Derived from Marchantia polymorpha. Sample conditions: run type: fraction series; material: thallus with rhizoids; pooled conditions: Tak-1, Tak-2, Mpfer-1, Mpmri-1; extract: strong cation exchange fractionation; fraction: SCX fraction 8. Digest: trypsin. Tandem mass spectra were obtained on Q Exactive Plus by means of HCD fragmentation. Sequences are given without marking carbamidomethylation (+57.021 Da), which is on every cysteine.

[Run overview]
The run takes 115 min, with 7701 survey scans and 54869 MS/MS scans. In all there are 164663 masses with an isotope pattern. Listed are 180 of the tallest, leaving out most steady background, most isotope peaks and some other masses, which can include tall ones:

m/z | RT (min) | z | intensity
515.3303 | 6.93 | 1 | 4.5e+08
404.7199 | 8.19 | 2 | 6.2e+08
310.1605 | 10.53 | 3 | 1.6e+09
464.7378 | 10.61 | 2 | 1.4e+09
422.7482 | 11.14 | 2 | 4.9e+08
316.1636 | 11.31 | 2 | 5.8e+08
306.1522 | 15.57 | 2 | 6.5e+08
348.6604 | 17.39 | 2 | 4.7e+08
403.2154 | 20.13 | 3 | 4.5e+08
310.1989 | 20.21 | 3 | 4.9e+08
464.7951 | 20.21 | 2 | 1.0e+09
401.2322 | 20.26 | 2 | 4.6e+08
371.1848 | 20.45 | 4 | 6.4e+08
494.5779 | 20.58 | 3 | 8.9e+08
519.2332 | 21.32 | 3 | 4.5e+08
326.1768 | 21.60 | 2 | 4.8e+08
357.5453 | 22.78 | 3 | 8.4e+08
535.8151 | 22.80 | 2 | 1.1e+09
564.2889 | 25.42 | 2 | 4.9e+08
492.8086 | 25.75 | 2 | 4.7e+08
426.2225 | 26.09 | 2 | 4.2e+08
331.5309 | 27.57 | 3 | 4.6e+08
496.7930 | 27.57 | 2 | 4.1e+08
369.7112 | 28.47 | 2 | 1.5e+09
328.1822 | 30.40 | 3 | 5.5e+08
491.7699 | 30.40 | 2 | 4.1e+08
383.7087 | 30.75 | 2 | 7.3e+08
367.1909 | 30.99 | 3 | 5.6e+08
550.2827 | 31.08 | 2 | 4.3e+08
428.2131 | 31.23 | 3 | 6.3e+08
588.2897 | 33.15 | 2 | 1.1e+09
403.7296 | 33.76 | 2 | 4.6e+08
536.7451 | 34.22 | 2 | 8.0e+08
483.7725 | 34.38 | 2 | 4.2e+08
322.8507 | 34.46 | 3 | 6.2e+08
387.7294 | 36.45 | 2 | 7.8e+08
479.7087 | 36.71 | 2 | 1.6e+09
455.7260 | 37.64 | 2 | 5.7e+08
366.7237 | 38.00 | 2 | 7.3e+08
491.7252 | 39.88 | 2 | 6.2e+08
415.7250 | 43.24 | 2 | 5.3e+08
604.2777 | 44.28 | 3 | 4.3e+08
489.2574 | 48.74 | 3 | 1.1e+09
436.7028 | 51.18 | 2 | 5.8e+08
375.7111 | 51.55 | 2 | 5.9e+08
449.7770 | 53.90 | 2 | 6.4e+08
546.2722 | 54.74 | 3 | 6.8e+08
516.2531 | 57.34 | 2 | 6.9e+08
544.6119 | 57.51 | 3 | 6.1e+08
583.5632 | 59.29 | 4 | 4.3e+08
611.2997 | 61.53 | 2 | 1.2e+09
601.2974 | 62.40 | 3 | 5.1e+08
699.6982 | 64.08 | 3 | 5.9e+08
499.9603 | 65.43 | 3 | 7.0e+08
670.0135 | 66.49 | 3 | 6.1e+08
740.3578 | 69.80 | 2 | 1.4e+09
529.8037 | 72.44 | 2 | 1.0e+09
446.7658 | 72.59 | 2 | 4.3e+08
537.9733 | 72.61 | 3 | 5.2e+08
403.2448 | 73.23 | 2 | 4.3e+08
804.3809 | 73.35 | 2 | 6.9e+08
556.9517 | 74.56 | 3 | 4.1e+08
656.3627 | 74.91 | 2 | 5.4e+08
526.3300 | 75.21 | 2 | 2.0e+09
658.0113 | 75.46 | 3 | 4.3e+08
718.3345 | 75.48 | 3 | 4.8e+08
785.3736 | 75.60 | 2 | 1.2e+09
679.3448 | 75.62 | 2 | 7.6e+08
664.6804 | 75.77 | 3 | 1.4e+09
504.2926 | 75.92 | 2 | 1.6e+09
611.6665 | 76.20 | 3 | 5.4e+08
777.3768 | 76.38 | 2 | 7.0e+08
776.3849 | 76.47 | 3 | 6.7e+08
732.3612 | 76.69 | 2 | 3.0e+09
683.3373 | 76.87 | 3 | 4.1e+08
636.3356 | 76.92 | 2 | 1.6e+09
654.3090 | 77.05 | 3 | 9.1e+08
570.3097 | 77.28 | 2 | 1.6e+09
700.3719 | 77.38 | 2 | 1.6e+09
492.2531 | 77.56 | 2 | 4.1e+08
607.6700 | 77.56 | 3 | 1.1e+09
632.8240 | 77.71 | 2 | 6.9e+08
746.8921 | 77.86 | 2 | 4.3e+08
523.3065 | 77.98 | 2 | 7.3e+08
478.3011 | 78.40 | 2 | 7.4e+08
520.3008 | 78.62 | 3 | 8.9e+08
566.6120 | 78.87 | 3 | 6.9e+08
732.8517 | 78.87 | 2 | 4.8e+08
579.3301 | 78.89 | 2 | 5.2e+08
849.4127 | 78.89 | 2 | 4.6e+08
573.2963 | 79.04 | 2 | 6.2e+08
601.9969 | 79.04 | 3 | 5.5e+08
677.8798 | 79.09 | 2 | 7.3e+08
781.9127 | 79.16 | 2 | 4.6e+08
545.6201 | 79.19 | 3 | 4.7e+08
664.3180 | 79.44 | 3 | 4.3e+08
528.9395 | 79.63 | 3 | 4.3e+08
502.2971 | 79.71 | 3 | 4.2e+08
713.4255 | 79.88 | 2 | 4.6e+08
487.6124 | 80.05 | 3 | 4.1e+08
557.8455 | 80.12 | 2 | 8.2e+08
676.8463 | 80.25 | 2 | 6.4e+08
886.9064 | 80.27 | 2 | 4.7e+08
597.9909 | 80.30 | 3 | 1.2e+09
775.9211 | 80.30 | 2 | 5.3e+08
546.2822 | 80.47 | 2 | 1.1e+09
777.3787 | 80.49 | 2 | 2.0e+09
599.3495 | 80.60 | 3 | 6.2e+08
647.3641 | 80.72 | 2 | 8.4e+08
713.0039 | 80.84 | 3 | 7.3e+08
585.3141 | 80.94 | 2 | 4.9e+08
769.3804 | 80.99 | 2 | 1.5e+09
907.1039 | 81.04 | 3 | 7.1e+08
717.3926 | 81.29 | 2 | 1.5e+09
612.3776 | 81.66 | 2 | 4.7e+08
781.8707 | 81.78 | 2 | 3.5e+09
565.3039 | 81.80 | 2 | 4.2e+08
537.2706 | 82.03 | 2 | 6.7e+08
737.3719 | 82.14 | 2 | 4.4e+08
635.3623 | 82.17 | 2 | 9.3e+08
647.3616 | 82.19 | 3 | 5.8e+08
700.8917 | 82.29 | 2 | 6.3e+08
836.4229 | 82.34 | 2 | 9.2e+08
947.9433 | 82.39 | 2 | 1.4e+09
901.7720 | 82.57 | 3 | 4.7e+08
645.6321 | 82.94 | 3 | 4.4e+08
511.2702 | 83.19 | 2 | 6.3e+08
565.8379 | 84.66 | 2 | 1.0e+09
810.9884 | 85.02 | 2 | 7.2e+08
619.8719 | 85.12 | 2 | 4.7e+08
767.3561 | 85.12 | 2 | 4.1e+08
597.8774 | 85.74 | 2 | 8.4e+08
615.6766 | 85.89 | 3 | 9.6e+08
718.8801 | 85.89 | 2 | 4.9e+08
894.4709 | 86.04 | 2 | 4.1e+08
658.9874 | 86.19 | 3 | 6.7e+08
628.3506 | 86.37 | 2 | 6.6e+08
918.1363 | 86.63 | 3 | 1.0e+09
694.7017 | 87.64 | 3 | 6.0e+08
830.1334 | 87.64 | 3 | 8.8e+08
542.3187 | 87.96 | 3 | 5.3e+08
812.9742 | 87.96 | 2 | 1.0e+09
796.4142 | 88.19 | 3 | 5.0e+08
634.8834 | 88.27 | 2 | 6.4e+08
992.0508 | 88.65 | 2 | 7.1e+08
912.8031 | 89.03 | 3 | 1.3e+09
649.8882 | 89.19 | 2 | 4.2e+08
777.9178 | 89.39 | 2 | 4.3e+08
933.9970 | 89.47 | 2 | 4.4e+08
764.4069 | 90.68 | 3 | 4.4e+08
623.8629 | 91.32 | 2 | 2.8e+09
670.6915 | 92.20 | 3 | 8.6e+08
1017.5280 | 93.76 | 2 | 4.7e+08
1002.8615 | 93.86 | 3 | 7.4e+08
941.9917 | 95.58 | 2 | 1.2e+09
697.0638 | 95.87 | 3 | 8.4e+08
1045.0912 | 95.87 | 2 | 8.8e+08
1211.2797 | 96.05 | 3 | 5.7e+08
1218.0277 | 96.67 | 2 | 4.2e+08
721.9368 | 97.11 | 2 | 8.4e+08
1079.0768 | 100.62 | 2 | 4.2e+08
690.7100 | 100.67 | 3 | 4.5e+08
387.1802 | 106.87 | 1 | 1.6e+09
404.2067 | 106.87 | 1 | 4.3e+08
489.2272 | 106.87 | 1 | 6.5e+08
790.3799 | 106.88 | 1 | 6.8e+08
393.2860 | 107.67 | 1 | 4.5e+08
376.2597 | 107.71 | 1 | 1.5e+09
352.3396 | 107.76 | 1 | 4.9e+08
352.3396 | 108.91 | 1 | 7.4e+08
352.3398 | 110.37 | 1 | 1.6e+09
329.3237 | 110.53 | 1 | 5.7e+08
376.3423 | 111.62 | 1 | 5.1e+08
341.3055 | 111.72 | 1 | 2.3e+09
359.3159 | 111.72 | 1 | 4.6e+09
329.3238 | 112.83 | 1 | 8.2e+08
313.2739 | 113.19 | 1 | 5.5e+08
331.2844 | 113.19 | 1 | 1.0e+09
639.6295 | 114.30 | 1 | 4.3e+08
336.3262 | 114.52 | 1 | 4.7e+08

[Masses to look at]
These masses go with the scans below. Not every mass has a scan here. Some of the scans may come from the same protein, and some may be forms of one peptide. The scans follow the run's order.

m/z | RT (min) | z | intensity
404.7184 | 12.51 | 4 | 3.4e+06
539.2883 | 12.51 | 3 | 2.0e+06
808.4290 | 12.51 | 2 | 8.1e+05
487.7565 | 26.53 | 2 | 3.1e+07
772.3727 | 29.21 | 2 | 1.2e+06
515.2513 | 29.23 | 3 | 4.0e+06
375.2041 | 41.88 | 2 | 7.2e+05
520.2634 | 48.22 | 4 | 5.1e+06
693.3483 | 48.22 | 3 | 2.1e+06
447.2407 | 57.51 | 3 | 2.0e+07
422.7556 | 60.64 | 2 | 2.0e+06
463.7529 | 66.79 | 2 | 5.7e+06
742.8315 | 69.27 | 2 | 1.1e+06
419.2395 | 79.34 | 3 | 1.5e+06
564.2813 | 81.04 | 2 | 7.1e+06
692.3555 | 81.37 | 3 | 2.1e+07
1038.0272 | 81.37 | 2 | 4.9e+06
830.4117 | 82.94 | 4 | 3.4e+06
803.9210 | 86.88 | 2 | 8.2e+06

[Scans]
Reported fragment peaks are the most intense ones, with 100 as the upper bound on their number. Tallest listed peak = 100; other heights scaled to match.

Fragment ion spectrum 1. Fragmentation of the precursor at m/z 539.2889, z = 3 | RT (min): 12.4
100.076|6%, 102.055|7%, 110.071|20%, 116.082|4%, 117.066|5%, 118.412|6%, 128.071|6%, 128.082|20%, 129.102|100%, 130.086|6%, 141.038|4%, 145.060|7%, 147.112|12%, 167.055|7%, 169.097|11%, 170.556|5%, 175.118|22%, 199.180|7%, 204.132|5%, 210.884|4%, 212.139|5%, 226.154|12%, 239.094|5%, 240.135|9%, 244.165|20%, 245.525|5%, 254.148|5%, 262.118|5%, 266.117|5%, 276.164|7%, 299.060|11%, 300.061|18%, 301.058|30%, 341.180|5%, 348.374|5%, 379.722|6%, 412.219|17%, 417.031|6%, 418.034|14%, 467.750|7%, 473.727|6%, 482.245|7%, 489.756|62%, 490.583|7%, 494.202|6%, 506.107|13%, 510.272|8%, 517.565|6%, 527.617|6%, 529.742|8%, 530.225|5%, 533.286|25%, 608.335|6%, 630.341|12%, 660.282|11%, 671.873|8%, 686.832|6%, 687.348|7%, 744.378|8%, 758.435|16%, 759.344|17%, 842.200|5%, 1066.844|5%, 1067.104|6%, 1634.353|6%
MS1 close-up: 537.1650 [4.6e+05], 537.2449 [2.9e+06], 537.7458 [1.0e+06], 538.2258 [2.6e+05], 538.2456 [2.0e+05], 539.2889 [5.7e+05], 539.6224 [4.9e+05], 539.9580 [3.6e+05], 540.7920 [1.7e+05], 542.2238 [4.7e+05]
Leading candidate: SGEKEEVVKEEKPK [confident, 99%]
Interpreted peaks: 102.055 (Imm-E), 117.066 (a2), 129.102 (y1-H2O), 130.086 (y1-NH3), 145.060 (b2), 147.112 (y1), 226.154 (y2-H2O), 244.165 (y2), 379.722 (y6^2), 510.272 (y13^3), 533.286 (parent-H2O^3), 630.341 (y5), 660.282 (b6), 671.873 (y11^2), 758.435 (y6), 759.344 (b7)

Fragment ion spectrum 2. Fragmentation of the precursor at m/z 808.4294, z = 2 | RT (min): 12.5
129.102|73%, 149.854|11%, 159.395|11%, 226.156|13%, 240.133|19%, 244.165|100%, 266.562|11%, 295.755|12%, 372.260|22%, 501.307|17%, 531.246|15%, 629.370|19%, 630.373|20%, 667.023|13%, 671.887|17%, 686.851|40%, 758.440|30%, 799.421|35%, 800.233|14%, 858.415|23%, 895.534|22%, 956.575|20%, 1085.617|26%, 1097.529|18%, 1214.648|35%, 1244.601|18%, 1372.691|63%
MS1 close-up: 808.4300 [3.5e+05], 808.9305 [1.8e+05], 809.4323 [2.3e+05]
The same neutral mass as scan 1, at another charge and at about the same time. Recurring here: scan 1's y2, y6 and y11^2.
Leading candidate: SGEKEEVVKEEKPK [confident, 99%]
Interpreted peaks: 129.102 (y1-H2O), 226.156 (y2-H2O), 244.165 (y2), 372.260 (y3), 501.307 (y4), 531.246 (b5), 671.887 (y11^2), 686.851 (b12^2), 758.440 (y6), 799.421 (parent-H2O^2), 858.415 (b8), 956.575 (y8), 1085.617 (y9), 1214.648 (y10), 1244.601 (b11), 1372.691 (b12)

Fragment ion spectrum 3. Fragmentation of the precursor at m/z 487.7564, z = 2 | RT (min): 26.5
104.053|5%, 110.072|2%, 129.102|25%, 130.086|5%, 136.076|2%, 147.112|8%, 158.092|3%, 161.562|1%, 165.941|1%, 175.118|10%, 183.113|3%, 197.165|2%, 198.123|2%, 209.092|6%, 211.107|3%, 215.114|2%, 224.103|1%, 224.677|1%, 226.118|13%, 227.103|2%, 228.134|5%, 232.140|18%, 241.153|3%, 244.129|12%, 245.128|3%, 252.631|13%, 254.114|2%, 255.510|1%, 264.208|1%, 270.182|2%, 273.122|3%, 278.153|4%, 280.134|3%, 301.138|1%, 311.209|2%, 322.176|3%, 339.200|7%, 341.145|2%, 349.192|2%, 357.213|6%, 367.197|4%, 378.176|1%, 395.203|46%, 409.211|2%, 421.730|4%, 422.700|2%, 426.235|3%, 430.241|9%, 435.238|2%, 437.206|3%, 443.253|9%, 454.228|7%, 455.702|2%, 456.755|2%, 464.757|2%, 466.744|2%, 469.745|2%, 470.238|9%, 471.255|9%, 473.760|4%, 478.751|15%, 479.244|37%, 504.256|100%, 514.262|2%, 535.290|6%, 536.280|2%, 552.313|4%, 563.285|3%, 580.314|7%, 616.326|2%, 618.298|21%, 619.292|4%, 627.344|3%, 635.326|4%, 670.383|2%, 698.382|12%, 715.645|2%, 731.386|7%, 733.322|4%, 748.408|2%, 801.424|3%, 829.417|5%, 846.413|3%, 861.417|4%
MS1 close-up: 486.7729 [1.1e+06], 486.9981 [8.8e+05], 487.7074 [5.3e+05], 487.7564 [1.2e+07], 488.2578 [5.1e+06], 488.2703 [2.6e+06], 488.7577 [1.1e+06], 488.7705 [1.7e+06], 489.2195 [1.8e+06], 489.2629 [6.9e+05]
Leading candidate: unassigned

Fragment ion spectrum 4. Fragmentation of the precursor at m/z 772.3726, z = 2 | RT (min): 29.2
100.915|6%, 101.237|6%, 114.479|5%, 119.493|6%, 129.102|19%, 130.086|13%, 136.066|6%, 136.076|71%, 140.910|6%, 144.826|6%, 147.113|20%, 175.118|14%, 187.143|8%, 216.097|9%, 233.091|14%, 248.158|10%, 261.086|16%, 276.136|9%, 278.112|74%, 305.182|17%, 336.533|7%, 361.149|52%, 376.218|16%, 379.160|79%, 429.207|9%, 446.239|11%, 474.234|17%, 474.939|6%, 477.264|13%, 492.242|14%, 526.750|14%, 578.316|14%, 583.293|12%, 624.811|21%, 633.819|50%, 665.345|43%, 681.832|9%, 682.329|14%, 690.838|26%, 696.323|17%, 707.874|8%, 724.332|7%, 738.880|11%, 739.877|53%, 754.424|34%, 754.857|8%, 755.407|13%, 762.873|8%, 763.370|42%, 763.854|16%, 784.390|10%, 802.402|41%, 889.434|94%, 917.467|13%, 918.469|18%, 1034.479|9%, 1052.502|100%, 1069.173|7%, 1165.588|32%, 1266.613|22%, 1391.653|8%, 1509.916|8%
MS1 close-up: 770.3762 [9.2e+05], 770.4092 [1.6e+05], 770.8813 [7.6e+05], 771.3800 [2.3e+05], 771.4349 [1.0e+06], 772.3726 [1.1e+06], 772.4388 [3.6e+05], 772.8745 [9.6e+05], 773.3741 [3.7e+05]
Leading candidate: YNTLYSHSTTAGTK [confident, 99%]
Interpreted peaks: 129.102 (y1-H2O), 130.086 (y1-NH3), 136.076 (Imm-Y), 147.113 (y1), 216.097 (internal NT), 248.158 (y2), 261.086 (b2-NH3), 278.112 (b2), 305.182 (y3), 361.149 (b3-H2O), 376.218 (y4), 379.160 (b3), 474.234 (b4-H2O), 477.264 (y5), 492.242 (b4), 526.750 (y10^2), 578.316 (y6), 583.293 (y11^2), 624.811 (y12-H2O^2), 633.819 (y12^2), 665.345 (y7), 681.832 (y13-H2O^2), 682.329 (y13-NH3^2), 690.838 (y13^2), 724.332 (b6-H2O), 763.370 (parent-H2O^2), 763.854 (parent-NH3^2), 784.390 (y8-H2O), 802.402 (y8), 889.434 (y9), 1034.479 (y10-H2O), 1052.502 (y10), 1165.588 (y11), 1266.613 (y12)

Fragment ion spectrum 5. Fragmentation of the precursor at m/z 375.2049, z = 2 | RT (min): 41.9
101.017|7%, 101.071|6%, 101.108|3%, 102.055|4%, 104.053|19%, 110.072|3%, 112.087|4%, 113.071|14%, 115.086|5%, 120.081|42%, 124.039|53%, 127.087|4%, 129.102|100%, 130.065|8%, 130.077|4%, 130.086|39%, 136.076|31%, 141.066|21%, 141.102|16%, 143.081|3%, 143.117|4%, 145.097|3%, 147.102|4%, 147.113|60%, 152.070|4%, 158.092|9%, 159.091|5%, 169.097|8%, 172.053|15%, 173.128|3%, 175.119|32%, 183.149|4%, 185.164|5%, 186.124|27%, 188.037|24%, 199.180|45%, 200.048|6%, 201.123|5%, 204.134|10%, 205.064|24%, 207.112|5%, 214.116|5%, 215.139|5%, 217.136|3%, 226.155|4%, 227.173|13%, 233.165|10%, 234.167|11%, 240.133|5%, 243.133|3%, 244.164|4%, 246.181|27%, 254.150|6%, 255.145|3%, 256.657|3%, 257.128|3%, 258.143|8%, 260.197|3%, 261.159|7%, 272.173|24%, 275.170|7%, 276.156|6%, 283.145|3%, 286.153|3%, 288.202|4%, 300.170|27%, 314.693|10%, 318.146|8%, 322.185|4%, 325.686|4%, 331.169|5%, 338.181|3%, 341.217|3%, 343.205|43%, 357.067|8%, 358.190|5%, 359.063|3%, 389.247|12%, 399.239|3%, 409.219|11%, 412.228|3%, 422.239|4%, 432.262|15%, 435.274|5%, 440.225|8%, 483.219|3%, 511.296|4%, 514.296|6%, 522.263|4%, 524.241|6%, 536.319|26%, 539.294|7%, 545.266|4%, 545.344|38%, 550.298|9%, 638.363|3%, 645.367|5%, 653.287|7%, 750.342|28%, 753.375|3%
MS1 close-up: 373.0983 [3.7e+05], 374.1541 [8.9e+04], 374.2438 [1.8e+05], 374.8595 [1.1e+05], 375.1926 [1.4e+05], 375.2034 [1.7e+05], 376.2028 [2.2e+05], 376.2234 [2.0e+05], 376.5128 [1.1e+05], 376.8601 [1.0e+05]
Leading candidate: no peptide assigned

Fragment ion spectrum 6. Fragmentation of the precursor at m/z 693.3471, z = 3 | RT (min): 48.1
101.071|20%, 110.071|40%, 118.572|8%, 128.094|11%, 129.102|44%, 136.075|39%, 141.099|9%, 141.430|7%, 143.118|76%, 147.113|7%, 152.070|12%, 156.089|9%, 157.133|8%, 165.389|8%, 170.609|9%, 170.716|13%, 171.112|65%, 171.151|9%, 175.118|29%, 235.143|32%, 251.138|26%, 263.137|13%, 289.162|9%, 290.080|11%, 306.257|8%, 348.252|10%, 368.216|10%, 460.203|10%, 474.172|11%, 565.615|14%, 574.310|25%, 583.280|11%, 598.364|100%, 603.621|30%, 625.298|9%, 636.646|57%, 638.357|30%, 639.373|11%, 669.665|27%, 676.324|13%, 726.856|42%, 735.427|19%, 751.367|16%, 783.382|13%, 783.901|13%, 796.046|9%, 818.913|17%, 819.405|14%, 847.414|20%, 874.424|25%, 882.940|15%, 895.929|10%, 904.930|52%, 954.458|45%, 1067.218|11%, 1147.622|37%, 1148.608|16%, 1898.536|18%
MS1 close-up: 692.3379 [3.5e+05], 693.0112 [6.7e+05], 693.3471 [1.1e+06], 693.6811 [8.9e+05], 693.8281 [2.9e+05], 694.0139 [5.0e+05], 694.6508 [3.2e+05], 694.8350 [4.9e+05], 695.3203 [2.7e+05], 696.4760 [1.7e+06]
Leading candidate: AVVDCEEKPSEVHPNLVR [probable, 90%]
Interpreted peaks: 110.071 (Imm-H), 143.118 (a2), 171.112 (b2), 175.118 (y1), 290.080 (internal CE), 368.216 (y6^2), 574.310 (y10^2), 598.364 (y5), 603.621 (y15^3), 636.646 (y16^3), 638.357 (y11^2), 669.665 (y17^3), 735.427 (y6), 847.414 (y14^2), 895.929 (y15-H2O^2), 904.930 (y15^2), 954.458 (y16^2), 1147.622 (y10)

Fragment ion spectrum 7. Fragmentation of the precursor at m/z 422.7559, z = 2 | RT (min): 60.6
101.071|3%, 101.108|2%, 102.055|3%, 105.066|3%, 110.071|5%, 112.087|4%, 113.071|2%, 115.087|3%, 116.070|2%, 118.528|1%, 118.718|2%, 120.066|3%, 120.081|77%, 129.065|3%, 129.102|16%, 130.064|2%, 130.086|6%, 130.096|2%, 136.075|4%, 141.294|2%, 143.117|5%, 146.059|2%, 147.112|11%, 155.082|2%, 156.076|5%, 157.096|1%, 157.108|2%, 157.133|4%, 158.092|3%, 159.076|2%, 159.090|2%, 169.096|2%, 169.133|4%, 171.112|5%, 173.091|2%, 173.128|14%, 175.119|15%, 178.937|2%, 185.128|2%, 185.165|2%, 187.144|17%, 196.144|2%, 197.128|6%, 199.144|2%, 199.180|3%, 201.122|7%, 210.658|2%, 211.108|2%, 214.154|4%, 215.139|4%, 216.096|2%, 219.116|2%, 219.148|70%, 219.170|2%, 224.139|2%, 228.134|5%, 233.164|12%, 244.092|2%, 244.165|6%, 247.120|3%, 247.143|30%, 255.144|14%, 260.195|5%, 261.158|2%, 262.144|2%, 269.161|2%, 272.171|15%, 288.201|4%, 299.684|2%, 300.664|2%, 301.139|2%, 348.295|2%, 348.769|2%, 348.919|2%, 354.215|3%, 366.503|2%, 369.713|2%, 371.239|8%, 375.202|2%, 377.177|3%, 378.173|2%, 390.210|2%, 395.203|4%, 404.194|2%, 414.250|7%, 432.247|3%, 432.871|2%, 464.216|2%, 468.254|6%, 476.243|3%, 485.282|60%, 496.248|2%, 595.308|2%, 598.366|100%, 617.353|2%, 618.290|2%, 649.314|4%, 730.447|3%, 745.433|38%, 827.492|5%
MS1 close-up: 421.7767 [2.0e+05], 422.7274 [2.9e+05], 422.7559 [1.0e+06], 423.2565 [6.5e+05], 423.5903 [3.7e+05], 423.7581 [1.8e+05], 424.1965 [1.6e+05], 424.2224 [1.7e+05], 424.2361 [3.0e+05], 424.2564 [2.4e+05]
Leading candidate: VFINVPR [confident, 99%]
Interpreted peaks: 112.087 (Imm-R-NH3), 120.081 (Imm-F), 157.108 (y1-H2O), 158.092 (y1-NH3), 169.133 (internal VP-CO), 175.119 (y1), 197.128 (internal VP), 219.148 (a2), 228.134 (internal IN), 233.164 (internal FI-CO), 247.143 (b2), 255.144 (y2-NH3), 261.158 (internal FI), 272.171 (y2), 299.684 (y5^2), 354.215 (y3-NH3), 371.239 (y3), 375.202 (internal FIN), 468.254 (y4-NH3), 485.282 (y4), 598.366 (y5), 745.433 (y6)

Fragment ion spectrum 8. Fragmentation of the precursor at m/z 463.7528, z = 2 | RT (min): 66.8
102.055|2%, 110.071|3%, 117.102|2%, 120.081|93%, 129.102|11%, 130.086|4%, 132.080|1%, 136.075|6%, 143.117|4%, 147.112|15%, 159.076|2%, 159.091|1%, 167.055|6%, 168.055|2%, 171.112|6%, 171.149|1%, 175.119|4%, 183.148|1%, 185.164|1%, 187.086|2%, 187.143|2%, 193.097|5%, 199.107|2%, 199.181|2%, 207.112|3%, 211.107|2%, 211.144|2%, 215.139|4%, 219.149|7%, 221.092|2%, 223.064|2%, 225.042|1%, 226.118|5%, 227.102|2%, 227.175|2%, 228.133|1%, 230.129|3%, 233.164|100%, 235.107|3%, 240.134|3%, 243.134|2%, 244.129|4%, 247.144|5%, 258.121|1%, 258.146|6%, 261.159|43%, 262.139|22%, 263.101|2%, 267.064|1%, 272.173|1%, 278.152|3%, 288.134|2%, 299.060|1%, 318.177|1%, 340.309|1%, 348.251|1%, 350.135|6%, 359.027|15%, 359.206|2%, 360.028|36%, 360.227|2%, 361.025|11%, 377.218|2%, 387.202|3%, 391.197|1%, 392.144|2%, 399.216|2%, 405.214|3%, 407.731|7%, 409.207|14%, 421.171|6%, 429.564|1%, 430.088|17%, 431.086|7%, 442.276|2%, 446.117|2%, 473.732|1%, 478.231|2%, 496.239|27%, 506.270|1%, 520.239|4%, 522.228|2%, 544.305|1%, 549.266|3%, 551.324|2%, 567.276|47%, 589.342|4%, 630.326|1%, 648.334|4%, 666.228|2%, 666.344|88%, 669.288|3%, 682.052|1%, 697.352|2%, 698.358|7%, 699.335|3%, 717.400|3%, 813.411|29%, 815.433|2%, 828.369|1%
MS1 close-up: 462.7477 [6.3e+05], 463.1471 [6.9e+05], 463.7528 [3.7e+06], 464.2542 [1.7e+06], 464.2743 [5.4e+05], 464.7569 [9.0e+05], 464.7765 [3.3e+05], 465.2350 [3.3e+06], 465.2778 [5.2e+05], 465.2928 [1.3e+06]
Leading candidate: LFVASFDK [confident, 99%]
Interpreted peaks: 120.081 (Imm-F), 129.102 (y1-H2O), 130.086 (y1-NH3), 143.117 (internal VA-CO), 147.112 (y1), 159.076 (internal AS), 171.112 (internal VA), 207.112 (internal SF-CO), 219.149 (internal FV-CO), 233.164 (a2), 235.107 (internal SF), 240.134 (internal VAS-H2O), 244.129 (y2-H2O), 247.144 (internal FV), 258.146 (internal VAS), 261.159 (b2), 262.139 (y2), 263.101 (internal FD), 350.135 (internal SFD), 360.227 (b3), 391.197 (y3-H2O), 405.214 (internal FVAS), 409.207 (y3), 421.171 (internal ASFD), 478.231 (y4-H2O), 496.239 (y4), 549.266 (y5-H2O), 567.276 (y5), 648.334 (y6-H2O), 666.344 (y6), 813.411 (y7)

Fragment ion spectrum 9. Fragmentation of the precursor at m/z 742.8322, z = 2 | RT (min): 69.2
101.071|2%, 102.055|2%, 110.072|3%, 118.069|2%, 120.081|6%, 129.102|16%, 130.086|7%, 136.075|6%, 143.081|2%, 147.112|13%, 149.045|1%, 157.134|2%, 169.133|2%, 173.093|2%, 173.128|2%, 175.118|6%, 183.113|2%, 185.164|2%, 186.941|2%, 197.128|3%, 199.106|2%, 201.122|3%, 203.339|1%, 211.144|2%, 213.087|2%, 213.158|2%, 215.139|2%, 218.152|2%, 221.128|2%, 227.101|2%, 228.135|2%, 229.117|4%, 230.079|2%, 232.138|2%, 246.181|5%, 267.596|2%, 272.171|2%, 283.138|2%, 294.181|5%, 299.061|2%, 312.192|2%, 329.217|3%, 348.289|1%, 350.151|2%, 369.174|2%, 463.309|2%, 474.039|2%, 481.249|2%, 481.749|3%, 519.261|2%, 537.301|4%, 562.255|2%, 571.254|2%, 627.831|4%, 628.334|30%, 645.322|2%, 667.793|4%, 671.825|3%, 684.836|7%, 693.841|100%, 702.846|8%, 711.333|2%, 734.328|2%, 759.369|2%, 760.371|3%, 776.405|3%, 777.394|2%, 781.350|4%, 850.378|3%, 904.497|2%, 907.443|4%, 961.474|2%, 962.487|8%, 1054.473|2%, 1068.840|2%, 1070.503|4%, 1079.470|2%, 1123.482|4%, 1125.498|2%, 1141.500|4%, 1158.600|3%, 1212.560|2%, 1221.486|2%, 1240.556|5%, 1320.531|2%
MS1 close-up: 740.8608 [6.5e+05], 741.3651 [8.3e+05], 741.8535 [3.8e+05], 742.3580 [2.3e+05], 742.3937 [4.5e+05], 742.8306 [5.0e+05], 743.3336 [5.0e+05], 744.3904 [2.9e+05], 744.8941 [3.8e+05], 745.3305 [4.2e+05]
Leading candidate: unknown

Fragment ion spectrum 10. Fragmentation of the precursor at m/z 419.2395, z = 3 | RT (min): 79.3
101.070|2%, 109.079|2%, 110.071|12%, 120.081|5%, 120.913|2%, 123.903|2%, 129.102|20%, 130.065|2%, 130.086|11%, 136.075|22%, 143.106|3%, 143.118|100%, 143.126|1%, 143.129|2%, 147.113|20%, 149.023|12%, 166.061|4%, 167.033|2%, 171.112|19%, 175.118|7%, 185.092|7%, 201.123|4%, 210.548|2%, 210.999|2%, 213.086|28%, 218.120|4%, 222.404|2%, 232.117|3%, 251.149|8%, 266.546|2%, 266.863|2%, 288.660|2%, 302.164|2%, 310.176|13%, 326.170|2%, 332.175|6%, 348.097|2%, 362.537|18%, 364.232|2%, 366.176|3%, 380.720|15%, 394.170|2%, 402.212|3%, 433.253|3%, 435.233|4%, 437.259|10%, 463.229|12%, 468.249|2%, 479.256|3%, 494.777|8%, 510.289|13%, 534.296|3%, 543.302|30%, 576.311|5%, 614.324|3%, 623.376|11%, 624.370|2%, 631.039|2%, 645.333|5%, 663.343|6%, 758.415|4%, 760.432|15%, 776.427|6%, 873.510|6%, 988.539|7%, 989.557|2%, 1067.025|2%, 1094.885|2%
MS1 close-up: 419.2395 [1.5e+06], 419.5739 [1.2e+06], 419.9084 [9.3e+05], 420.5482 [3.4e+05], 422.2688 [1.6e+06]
Leading candidate: GLPDIHLSLYK [confident, 99%]
Interpreted peaks: 110.071 (Imm-H), 129.102 (y1-H2O), 130.086 (y1-NH3), 136.075 (Imm-Y), 143.118 (a2), 147.113 (y1), 171.112 (b2), 185.092 (internal PD-CO), 201.123 (internal LS), 213.086 (internal PD), 251.149 (internal IH), 310.176 (y2), 326.170 (internal LPD), 362.537 (y9^3), 364.232 (internal IHL), 366.176 (internal DIH), 380.720 (y6^2), 437.259 (y7^2), 463.229 (internal PDIH), 479.256 (internal DIHL), 494.777 (y8^2), 510.289 (y4), 534.296 (y9-H2O^2), 543.302 (y9^2), 576.311 (internal PDIHL), 623.376 (y5), 663.343 (internal PDIHLS), 760.432 (y6), 873.510 (y7), 988.539 (y8)

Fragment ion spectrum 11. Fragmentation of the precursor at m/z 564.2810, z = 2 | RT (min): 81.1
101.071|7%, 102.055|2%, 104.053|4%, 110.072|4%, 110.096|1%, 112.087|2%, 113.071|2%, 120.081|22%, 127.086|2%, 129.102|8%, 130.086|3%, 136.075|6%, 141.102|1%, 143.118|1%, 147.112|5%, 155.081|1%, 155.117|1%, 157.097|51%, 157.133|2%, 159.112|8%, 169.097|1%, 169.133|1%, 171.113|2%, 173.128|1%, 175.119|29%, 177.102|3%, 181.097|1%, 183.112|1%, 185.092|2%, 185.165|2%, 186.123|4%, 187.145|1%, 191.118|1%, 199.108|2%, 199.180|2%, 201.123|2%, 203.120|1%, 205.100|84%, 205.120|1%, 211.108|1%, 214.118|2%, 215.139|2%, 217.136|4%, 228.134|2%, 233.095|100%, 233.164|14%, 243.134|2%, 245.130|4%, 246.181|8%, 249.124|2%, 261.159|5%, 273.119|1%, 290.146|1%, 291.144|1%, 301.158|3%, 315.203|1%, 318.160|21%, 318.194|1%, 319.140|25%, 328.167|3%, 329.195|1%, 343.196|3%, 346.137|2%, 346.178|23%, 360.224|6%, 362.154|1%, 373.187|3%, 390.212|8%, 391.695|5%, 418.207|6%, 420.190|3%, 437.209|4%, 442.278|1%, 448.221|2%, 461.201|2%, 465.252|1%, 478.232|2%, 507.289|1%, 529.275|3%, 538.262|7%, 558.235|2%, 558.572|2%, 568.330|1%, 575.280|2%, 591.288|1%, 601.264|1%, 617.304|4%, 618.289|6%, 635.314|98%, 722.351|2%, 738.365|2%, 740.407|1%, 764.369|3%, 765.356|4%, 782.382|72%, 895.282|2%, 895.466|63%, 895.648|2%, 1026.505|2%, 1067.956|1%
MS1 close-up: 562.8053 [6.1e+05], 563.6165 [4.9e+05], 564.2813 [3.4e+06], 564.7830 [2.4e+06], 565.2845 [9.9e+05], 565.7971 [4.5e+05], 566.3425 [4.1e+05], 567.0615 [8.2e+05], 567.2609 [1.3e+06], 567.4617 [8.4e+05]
Leading candidate: TMIFPTFDR [confident, 99%]
Interpreted peaks: 104.053 (Imm-M), 112.087 (Imm-R-NH3), 120.081 (Imm-F), 171.113 (internal PT-CO), 175.119 (y1), 181.097 (internal PT-H2O), 199.108 (internal PT), 205.100 (a2), 217.136 (internal MI-CO), 233.095 (b2), 233.164 (internal IF-CO), 245.130 (internal MI), 249.124 (internal TF), 261.159 (internal IF), 273.119 (y2-NH3), 290.146 (y2), 318.160 (y5^2), 328.167 (b3-H2O), 346.178 (b3), 391.695 (y6^2), 420.190 (y3-NH3), 437.209 (y3), 461.201 (internal PTFD), 538.262 (y4), 617.304 (y5-H2O), 618.289 (y5-NH3), 635.314 (y5), 764.369 (y6-H2O), 765.356 (y6-NH3), 782.382 (y6), 895.466 (y7), 1026.505 (y8)

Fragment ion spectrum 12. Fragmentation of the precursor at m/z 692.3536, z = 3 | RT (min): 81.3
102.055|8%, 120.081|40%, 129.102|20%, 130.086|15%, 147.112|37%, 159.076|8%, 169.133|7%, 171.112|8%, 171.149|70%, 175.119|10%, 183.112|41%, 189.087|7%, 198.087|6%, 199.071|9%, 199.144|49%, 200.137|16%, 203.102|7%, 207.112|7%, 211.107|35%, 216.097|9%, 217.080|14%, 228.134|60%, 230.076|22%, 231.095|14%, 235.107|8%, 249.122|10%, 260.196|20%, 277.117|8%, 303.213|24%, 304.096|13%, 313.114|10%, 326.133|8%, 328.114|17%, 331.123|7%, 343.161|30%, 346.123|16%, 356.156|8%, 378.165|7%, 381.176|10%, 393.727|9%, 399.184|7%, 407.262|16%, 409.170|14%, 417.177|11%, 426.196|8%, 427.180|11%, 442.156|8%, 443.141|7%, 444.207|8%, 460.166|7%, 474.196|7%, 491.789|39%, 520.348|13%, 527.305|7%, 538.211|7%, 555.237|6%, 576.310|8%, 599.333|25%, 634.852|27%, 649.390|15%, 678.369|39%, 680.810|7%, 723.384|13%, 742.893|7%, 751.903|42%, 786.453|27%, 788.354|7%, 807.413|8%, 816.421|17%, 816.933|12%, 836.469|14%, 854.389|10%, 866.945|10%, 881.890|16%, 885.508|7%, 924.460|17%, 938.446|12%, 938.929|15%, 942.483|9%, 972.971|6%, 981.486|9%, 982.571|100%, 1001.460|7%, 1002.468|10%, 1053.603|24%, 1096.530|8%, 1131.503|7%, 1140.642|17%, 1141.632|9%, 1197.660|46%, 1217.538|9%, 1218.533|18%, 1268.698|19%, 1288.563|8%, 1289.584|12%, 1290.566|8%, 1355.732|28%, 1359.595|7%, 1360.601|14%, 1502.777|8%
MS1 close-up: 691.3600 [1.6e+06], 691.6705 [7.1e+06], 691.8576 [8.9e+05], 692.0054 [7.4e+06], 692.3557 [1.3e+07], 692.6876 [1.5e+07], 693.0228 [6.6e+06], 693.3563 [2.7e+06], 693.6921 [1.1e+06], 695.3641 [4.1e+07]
Leading candidate: LNDTEFSAGSAPVHELFLK [confident, 99%]
Interpreted peaks: 102.055 (Imm-E), 120.081 (Imm-F), 129.102 (y1-H2O), 130.086 (y1-NH3), 147.112 (y1), 159.076 (internal SA), 189.087 (internal DT-CO), 198.087 (internal SAG-H2O), 199.071 (internal DT-H2O), 200.137 (a2), 203.102 (internal TE-CO), 207.112 (internal FS-CO), 211.107 (b2-NH3), 216.097 (internal SAG), 217.080 (internal DT), 228.134 (b2), 230.076 (internal ND), 231.095 (internal TE), 235.107 (internal FS), 249.122 (internal EF-CO), 260.196 (y2), 277.117 (internal EF), 313.114 (internal NDT-H2O), 326.133 (b3-NH3), 328.114 (internal DTE-H2O), 331.123 (internal NDT), 343.161 (b3), 346.123 (internal DTE), 378.165 (internal TEF), 393.727 (y6^2), 407.262 (y3), 426.196 (b4-H2O), 427.180 (b4-NH3), 444.207 (b4), 460.166 (internal NDTE), 491.789 (y8^2), 520.348 (y4), 527.305 (y9^2), 555.237 (b5-H2O), 576.310 (internal PVHEL), 599.333 (y11^2), 634.852 (y12^2), 649.390 (y5), 678.369 (y13^2), 723.384 (internal PVHELF), 742.893 (y14-H2O^2), 751.903 (y14^2), 786.453 (y6), 807.413 (y15-H2O^2), 816.421 (y15^2), 866.945 (y16^2), 924.460 (y17^2), 972.971 (y18-NH3^2), 981.486 (y18^2), 982.571 (y8), 1053.603 (y9), 1140.642 (y10), 1197.660 (y11), 1268.698 (y12), 1355.732 (y13)

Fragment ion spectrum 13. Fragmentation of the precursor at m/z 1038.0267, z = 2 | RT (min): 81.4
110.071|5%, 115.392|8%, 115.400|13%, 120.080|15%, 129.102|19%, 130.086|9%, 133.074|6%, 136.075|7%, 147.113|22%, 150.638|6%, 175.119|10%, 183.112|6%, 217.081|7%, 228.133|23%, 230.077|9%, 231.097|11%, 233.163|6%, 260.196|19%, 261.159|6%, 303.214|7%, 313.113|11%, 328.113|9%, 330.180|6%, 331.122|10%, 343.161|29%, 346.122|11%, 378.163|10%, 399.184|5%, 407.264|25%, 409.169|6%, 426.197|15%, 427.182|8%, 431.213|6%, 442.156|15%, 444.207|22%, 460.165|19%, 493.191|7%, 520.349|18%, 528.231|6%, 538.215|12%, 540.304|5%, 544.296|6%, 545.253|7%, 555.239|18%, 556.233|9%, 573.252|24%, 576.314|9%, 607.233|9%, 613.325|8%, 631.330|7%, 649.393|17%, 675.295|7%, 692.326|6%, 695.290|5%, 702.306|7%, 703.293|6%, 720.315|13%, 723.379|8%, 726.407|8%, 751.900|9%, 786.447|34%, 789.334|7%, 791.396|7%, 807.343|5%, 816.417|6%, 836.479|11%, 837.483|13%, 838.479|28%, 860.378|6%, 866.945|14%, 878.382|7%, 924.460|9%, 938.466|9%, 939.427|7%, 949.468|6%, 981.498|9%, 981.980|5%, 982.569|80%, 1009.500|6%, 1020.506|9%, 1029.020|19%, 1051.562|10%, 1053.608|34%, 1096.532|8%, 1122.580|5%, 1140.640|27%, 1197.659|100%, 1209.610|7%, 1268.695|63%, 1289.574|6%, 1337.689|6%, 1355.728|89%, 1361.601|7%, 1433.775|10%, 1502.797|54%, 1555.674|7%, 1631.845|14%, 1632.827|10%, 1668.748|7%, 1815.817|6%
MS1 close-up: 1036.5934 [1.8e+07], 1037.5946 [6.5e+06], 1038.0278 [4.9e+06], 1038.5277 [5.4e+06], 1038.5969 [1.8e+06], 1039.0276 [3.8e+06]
The same neutral mass as scan 12, at another charge and at about the same time. Recurring here: scan 12's y10, y11, y12, y13, y14^2, y15^2, y16^2 and y17^2.
Leading candidate: LNDTEFSAGSAPVHELFLK [confident, 99%]
Interpreted peaks: 110.071 (Imm-H), 120.080 (Imm-F), 129.102 (y1-H2O), 130.086 (y1-NH3), 147.113 (y1), 217.081 (internal DT), 228.133 (b2), 230.077 (internal ND), 231.097 (internal TE), 233.163 (internal LF-CO), 260.196 (y2), 261.159 (internal LF), 313.113 (internal NDT-H2O), 328.113 (internal DTE-H2O), 331.122 (internal NDT), 343.161 (b3), 346.122 (internal DTE), 378.163 (internal TEF), 407.264 (y3), 426.197 (b4-H2O), 427.182 (b4-NH3), 444.207 (b4), 460.165 (internal NDTE), 493.191 (internal DTEF), 520.349 (y4), 545.253 (a5), 555.239 (b5-H2O), 573.252 (b5), 576.314 (internal PVHEL), 649.393 (y5), 692.326 (a6), 702.306 (b6-H2O), 703.293 (b6-NH3), 720.315 (b6), 723.379 (internal PVHELF), 751.900 (y14^2), 786.447 (y6), 789.334 (b7-H2O), 807.343 (b7), 816.417 (y15^2), 860.378 (b8-H2O), 866.945 (y16^2), 878.382 (b8), 924.460 (y17^2), 982.569 (y8), 1029.020 (parent-H2O^2), 1053.608 (y9), 1140.640 (y10), 1197.659 (y11), 1268.695 (y12), 1355.728 (y13), 1502.797 (y14), 1631.845 (y15)

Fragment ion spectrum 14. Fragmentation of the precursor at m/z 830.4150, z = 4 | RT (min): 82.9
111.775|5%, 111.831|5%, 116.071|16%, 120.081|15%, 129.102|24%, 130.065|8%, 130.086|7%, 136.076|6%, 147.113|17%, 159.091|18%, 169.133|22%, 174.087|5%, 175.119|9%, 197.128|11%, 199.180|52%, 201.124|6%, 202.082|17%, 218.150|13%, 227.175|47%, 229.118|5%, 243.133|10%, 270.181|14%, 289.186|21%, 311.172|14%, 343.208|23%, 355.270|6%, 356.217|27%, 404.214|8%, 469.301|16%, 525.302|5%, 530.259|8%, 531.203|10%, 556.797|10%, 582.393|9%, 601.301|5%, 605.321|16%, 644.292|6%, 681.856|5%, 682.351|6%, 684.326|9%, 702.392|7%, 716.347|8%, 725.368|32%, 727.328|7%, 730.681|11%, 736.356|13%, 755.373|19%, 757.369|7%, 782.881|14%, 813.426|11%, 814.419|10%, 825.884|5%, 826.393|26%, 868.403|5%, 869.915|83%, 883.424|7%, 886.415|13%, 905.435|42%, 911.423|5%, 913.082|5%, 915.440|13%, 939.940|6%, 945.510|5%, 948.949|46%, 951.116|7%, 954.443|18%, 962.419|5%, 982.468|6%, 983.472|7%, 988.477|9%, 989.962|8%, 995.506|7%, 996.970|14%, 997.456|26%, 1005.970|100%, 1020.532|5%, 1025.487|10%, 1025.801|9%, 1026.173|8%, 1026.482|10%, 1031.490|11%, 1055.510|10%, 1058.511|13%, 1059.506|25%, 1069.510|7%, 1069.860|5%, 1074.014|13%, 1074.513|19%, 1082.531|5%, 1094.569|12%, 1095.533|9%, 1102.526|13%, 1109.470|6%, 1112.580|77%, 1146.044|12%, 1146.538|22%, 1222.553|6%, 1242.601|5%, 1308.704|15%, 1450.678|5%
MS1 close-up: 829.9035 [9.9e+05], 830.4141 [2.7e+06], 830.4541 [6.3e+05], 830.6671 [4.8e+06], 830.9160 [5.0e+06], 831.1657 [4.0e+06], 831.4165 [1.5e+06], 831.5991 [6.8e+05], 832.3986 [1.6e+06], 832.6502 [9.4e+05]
Leading candidate: ILELLKDDGDPVNSASSDSGAVDRAEFLDAAK [confident, 99%]
Interpreted peaks: 120.081 (Imm-F), 129.102 (y1-H2O), 130.086 (y1-NH3), 147.113 (y1), 169.133 (internal PV-CO), 174.087 (internal NS-CO), 197.128 (internal PV), 199.180 (a2), 201.124 (y2-NH3), 202.082 (internal NS), 218.150 (y2), 227.175 (b2), 229.118 (internal LD), 243.133 (internal LE), 289.186 (y3), 311.172 (internal PVN), 355.270 (internal LLK), 356.217 (b3), 404.214 (y4), 469.301 (b4), 556.797 (b10^2), 605.321 (b11^2), 681.856 (y13^2), 682.351 (y13^2 isotope), 725.368 (y14^2), 736.356 (y22^3), 782.881 (y15^2), 826.393 (y16^2), 869.915 (y17^2), 905.435 (y18^2), 913.082 (y27^3), 939.940 (y19-H2O^2), 948.949 (y19^2), 988.477 (y29^3), 996.970 (y20-H2O^2), 997.456 (y20-NH3^2), 1005.970 (y20^2), 1031.490 (y30^3), 1055.510 (y21^2), 1094.569 (b10-H2O), 1112.580 (b10), 1308.704 (b12)

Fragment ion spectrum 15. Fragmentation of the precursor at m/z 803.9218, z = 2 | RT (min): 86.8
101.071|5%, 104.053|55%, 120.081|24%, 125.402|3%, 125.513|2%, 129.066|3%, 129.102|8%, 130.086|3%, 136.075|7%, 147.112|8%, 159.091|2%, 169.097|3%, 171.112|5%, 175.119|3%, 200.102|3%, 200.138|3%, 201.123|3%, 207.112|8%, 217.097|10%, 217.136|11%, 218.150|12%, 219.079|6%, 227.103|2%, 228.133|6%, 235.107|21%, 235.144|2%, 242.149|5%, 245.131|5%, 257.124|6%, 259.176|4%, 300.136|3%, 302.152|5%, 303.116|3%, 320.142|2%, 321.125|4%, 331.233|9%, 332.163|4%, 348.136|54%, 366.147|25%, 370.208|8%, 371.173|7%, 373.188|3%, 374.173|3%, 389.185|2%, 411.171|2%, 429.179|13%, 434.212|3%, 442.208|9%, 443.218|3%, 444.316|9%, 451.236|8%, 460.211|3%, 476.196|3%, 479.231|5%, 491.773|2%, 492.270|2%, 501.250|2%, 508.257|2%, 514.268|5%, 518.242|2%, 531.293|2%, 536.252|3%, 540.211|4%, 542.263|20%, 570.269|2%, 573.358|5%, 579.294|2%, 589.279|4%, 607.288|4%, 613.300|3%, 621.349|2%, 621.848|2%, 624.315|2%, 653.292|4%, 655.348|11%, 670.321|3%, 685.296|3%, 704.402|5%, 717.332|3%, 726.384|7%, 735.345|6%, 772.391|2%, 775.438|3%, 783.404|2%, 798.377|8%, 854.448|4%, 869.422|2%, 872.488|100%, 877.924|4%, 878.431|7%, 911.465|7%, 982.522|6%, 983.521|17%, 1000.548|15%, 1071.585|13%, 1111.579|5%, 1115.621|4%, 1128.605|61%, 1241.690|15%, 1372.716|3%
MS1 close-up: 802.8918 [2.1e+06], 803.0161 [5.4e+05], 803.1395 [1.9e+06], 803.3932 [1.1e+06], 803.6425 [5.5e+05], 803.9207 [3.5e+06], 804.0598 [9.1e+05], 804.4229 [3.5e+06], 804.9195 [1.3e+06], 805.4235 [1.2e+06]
Leading candidate: FSMLGAQPAMEIIAK [confident, 99%]
Interpreted peaks: 101.071 (Imm-Q), 104.053 (Imm-M), 120.081 (Imm-F), 129.066 (internal GA), 129.102 (y1-H2O), 130.086 (y1-NH3), 147.112 (y1), 169.097 (internal PA), 171.112 (internal LG), 200.102 (internal AQ), 200.138 (y2-H2O), 201.123 (y2-NH3), 207.112 (a2), 217.097 (b2-H2O), 217.136 (internal ML-CO), 218.150 (y2), 219.079 (internal SM), 235.107 (b2), 242.149 (internal LGA), 245.131 (internal ML), 257.124 (internal GAQ), 300.136 (internal PAM), 302.152 (internal MLG), 331.233 (y3), 332.163 (internal SML), 348.136 (b3-H2O), 366.147 (b3), 370.208 (internal LGAQ), 373.188 (internal MLGA), 374.173 (internal MEI), 389.185 (internal SMLG), 429.179 (internal PAME), 444.316 (y4), 451.236 (a4), 479.231 (b4), 491.773 (y9-H2O^2), 492.270 (y9-H2O^2 isotope), 508.257 (a5), 518.242 (b5-H2O), 536.252 (b5), 542.263 (internal PAMEI), 573.358 (y5), 579.294 (a6), 589.279 (b6-H2O), 607.288 (b6), 621.349 (y12^2), 621.848 (y12^2 isotope), 655.348 (internal PAMEII), 704.402 (y6), 717.332 (b7-H2O), 735.345 (b7), 775.438 (y7), 872.488 (y8), 983.521 (y9-NH3), 1000.548 (y9), 1071.585 (y10), 1111.579 (y11-NH3), 1128.605 (y11), 1241.690 (y12), 1372.716 (y13)

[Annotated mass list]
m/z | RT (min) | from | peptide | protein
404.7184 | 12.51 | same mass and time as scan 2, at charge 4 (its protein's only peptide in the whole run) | SGEKEEVVKEEKPK | Signal peptidase complex subunit 2 (A0AAF6AM81) (rests on one peptide)
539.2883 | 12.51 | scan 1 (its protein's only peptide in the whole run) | SGEKEEVVKEEKPK | Signal peptidase complex subunit 2 (A0AAF6AM81) (rests on one peptide)
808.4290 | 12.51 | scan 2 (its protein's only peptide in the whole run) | SGEKEEVVKEEKPK | Signal peptidase complex subunit 2 (A0AAF6AM81) (rests on one peptide)
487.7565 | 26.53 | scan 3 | unknown | -
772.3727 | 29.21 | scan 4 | YNTLYSHSTTAGTK | anthranilate synthase (A0A2R6XB18)
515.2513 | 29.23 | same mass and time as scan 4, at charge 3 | YNTLYSHSTTAGTK | anthranilate synthase (A0A2R6XB18)
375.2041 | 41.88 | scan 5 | unknown | -
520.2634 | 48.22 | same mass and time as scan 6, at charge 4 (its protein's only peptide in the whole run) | AVVDCEEKPSEVHPNLVR | Coenzyme Q-binding protein COQ10 START domain-containing protein (A0A176WGY9) (rests on one peptide)
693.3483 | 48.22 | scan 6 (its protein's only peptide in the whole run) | AVVDCEEKPSEVHPNLVR | Coenzyme Q-binding protein COQ10 START domain-containing protein (A0A176WGY9) (rests on one peptide)
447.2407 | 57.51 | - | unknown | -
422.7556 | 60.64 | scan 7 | VFINVPR | CRAL-TRIO domain-containing protein (A0A176WGG7)
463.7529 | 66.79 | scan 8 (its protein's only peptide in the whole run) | LFVASFDK | Peptidase A1 domain-containing protein (A0AAF6BJN1) (rests on one peptide)
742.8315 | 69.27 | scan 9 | unknown | -
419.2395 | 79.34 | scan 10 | GLPDIHLSLYK | anthranilate synthase (A0A2R6XB18)
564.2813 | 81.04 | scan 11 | TMIFPTFDR | anthranilate synthase (A0A2R6XB18)
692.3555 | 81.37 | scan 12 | LNDTEFSAGSAPVHELFLK | CRAL-TRIO domain-containing protein (A0A176WGG7)
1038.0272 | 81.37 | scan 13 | LNDTEFSAGSAPVHELFLK | CRAL-TRIO domain-containing protein (A0A176WGG7)
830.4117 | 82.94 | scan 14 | ILELLKDDGDPVNSASSDSGAVDRAEFLDAAK | anthranilate synthase (A0A2R6XB18)
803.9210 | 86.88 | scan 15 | FSMLGAQPAMEIIAK | anthranilate synthase (A0A2R6XB18)

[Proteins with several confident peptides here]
- Scans 4, 10, 11, 14 and 15: 5 peptides of anthranilate synthase (MARPO_0025s0009, A0A2R6XB18). These scans cover residues 109-140, 193-207, 284-294 and 592-614 of its 663 residues.
- Scans 7, 12 and 13: 2 peptides of CRAL-TRIO domain-containing protein (AXG93_725s1210, A0A176WGG7). These scans cover residues 560-566 and 618-636 of its 742 residues.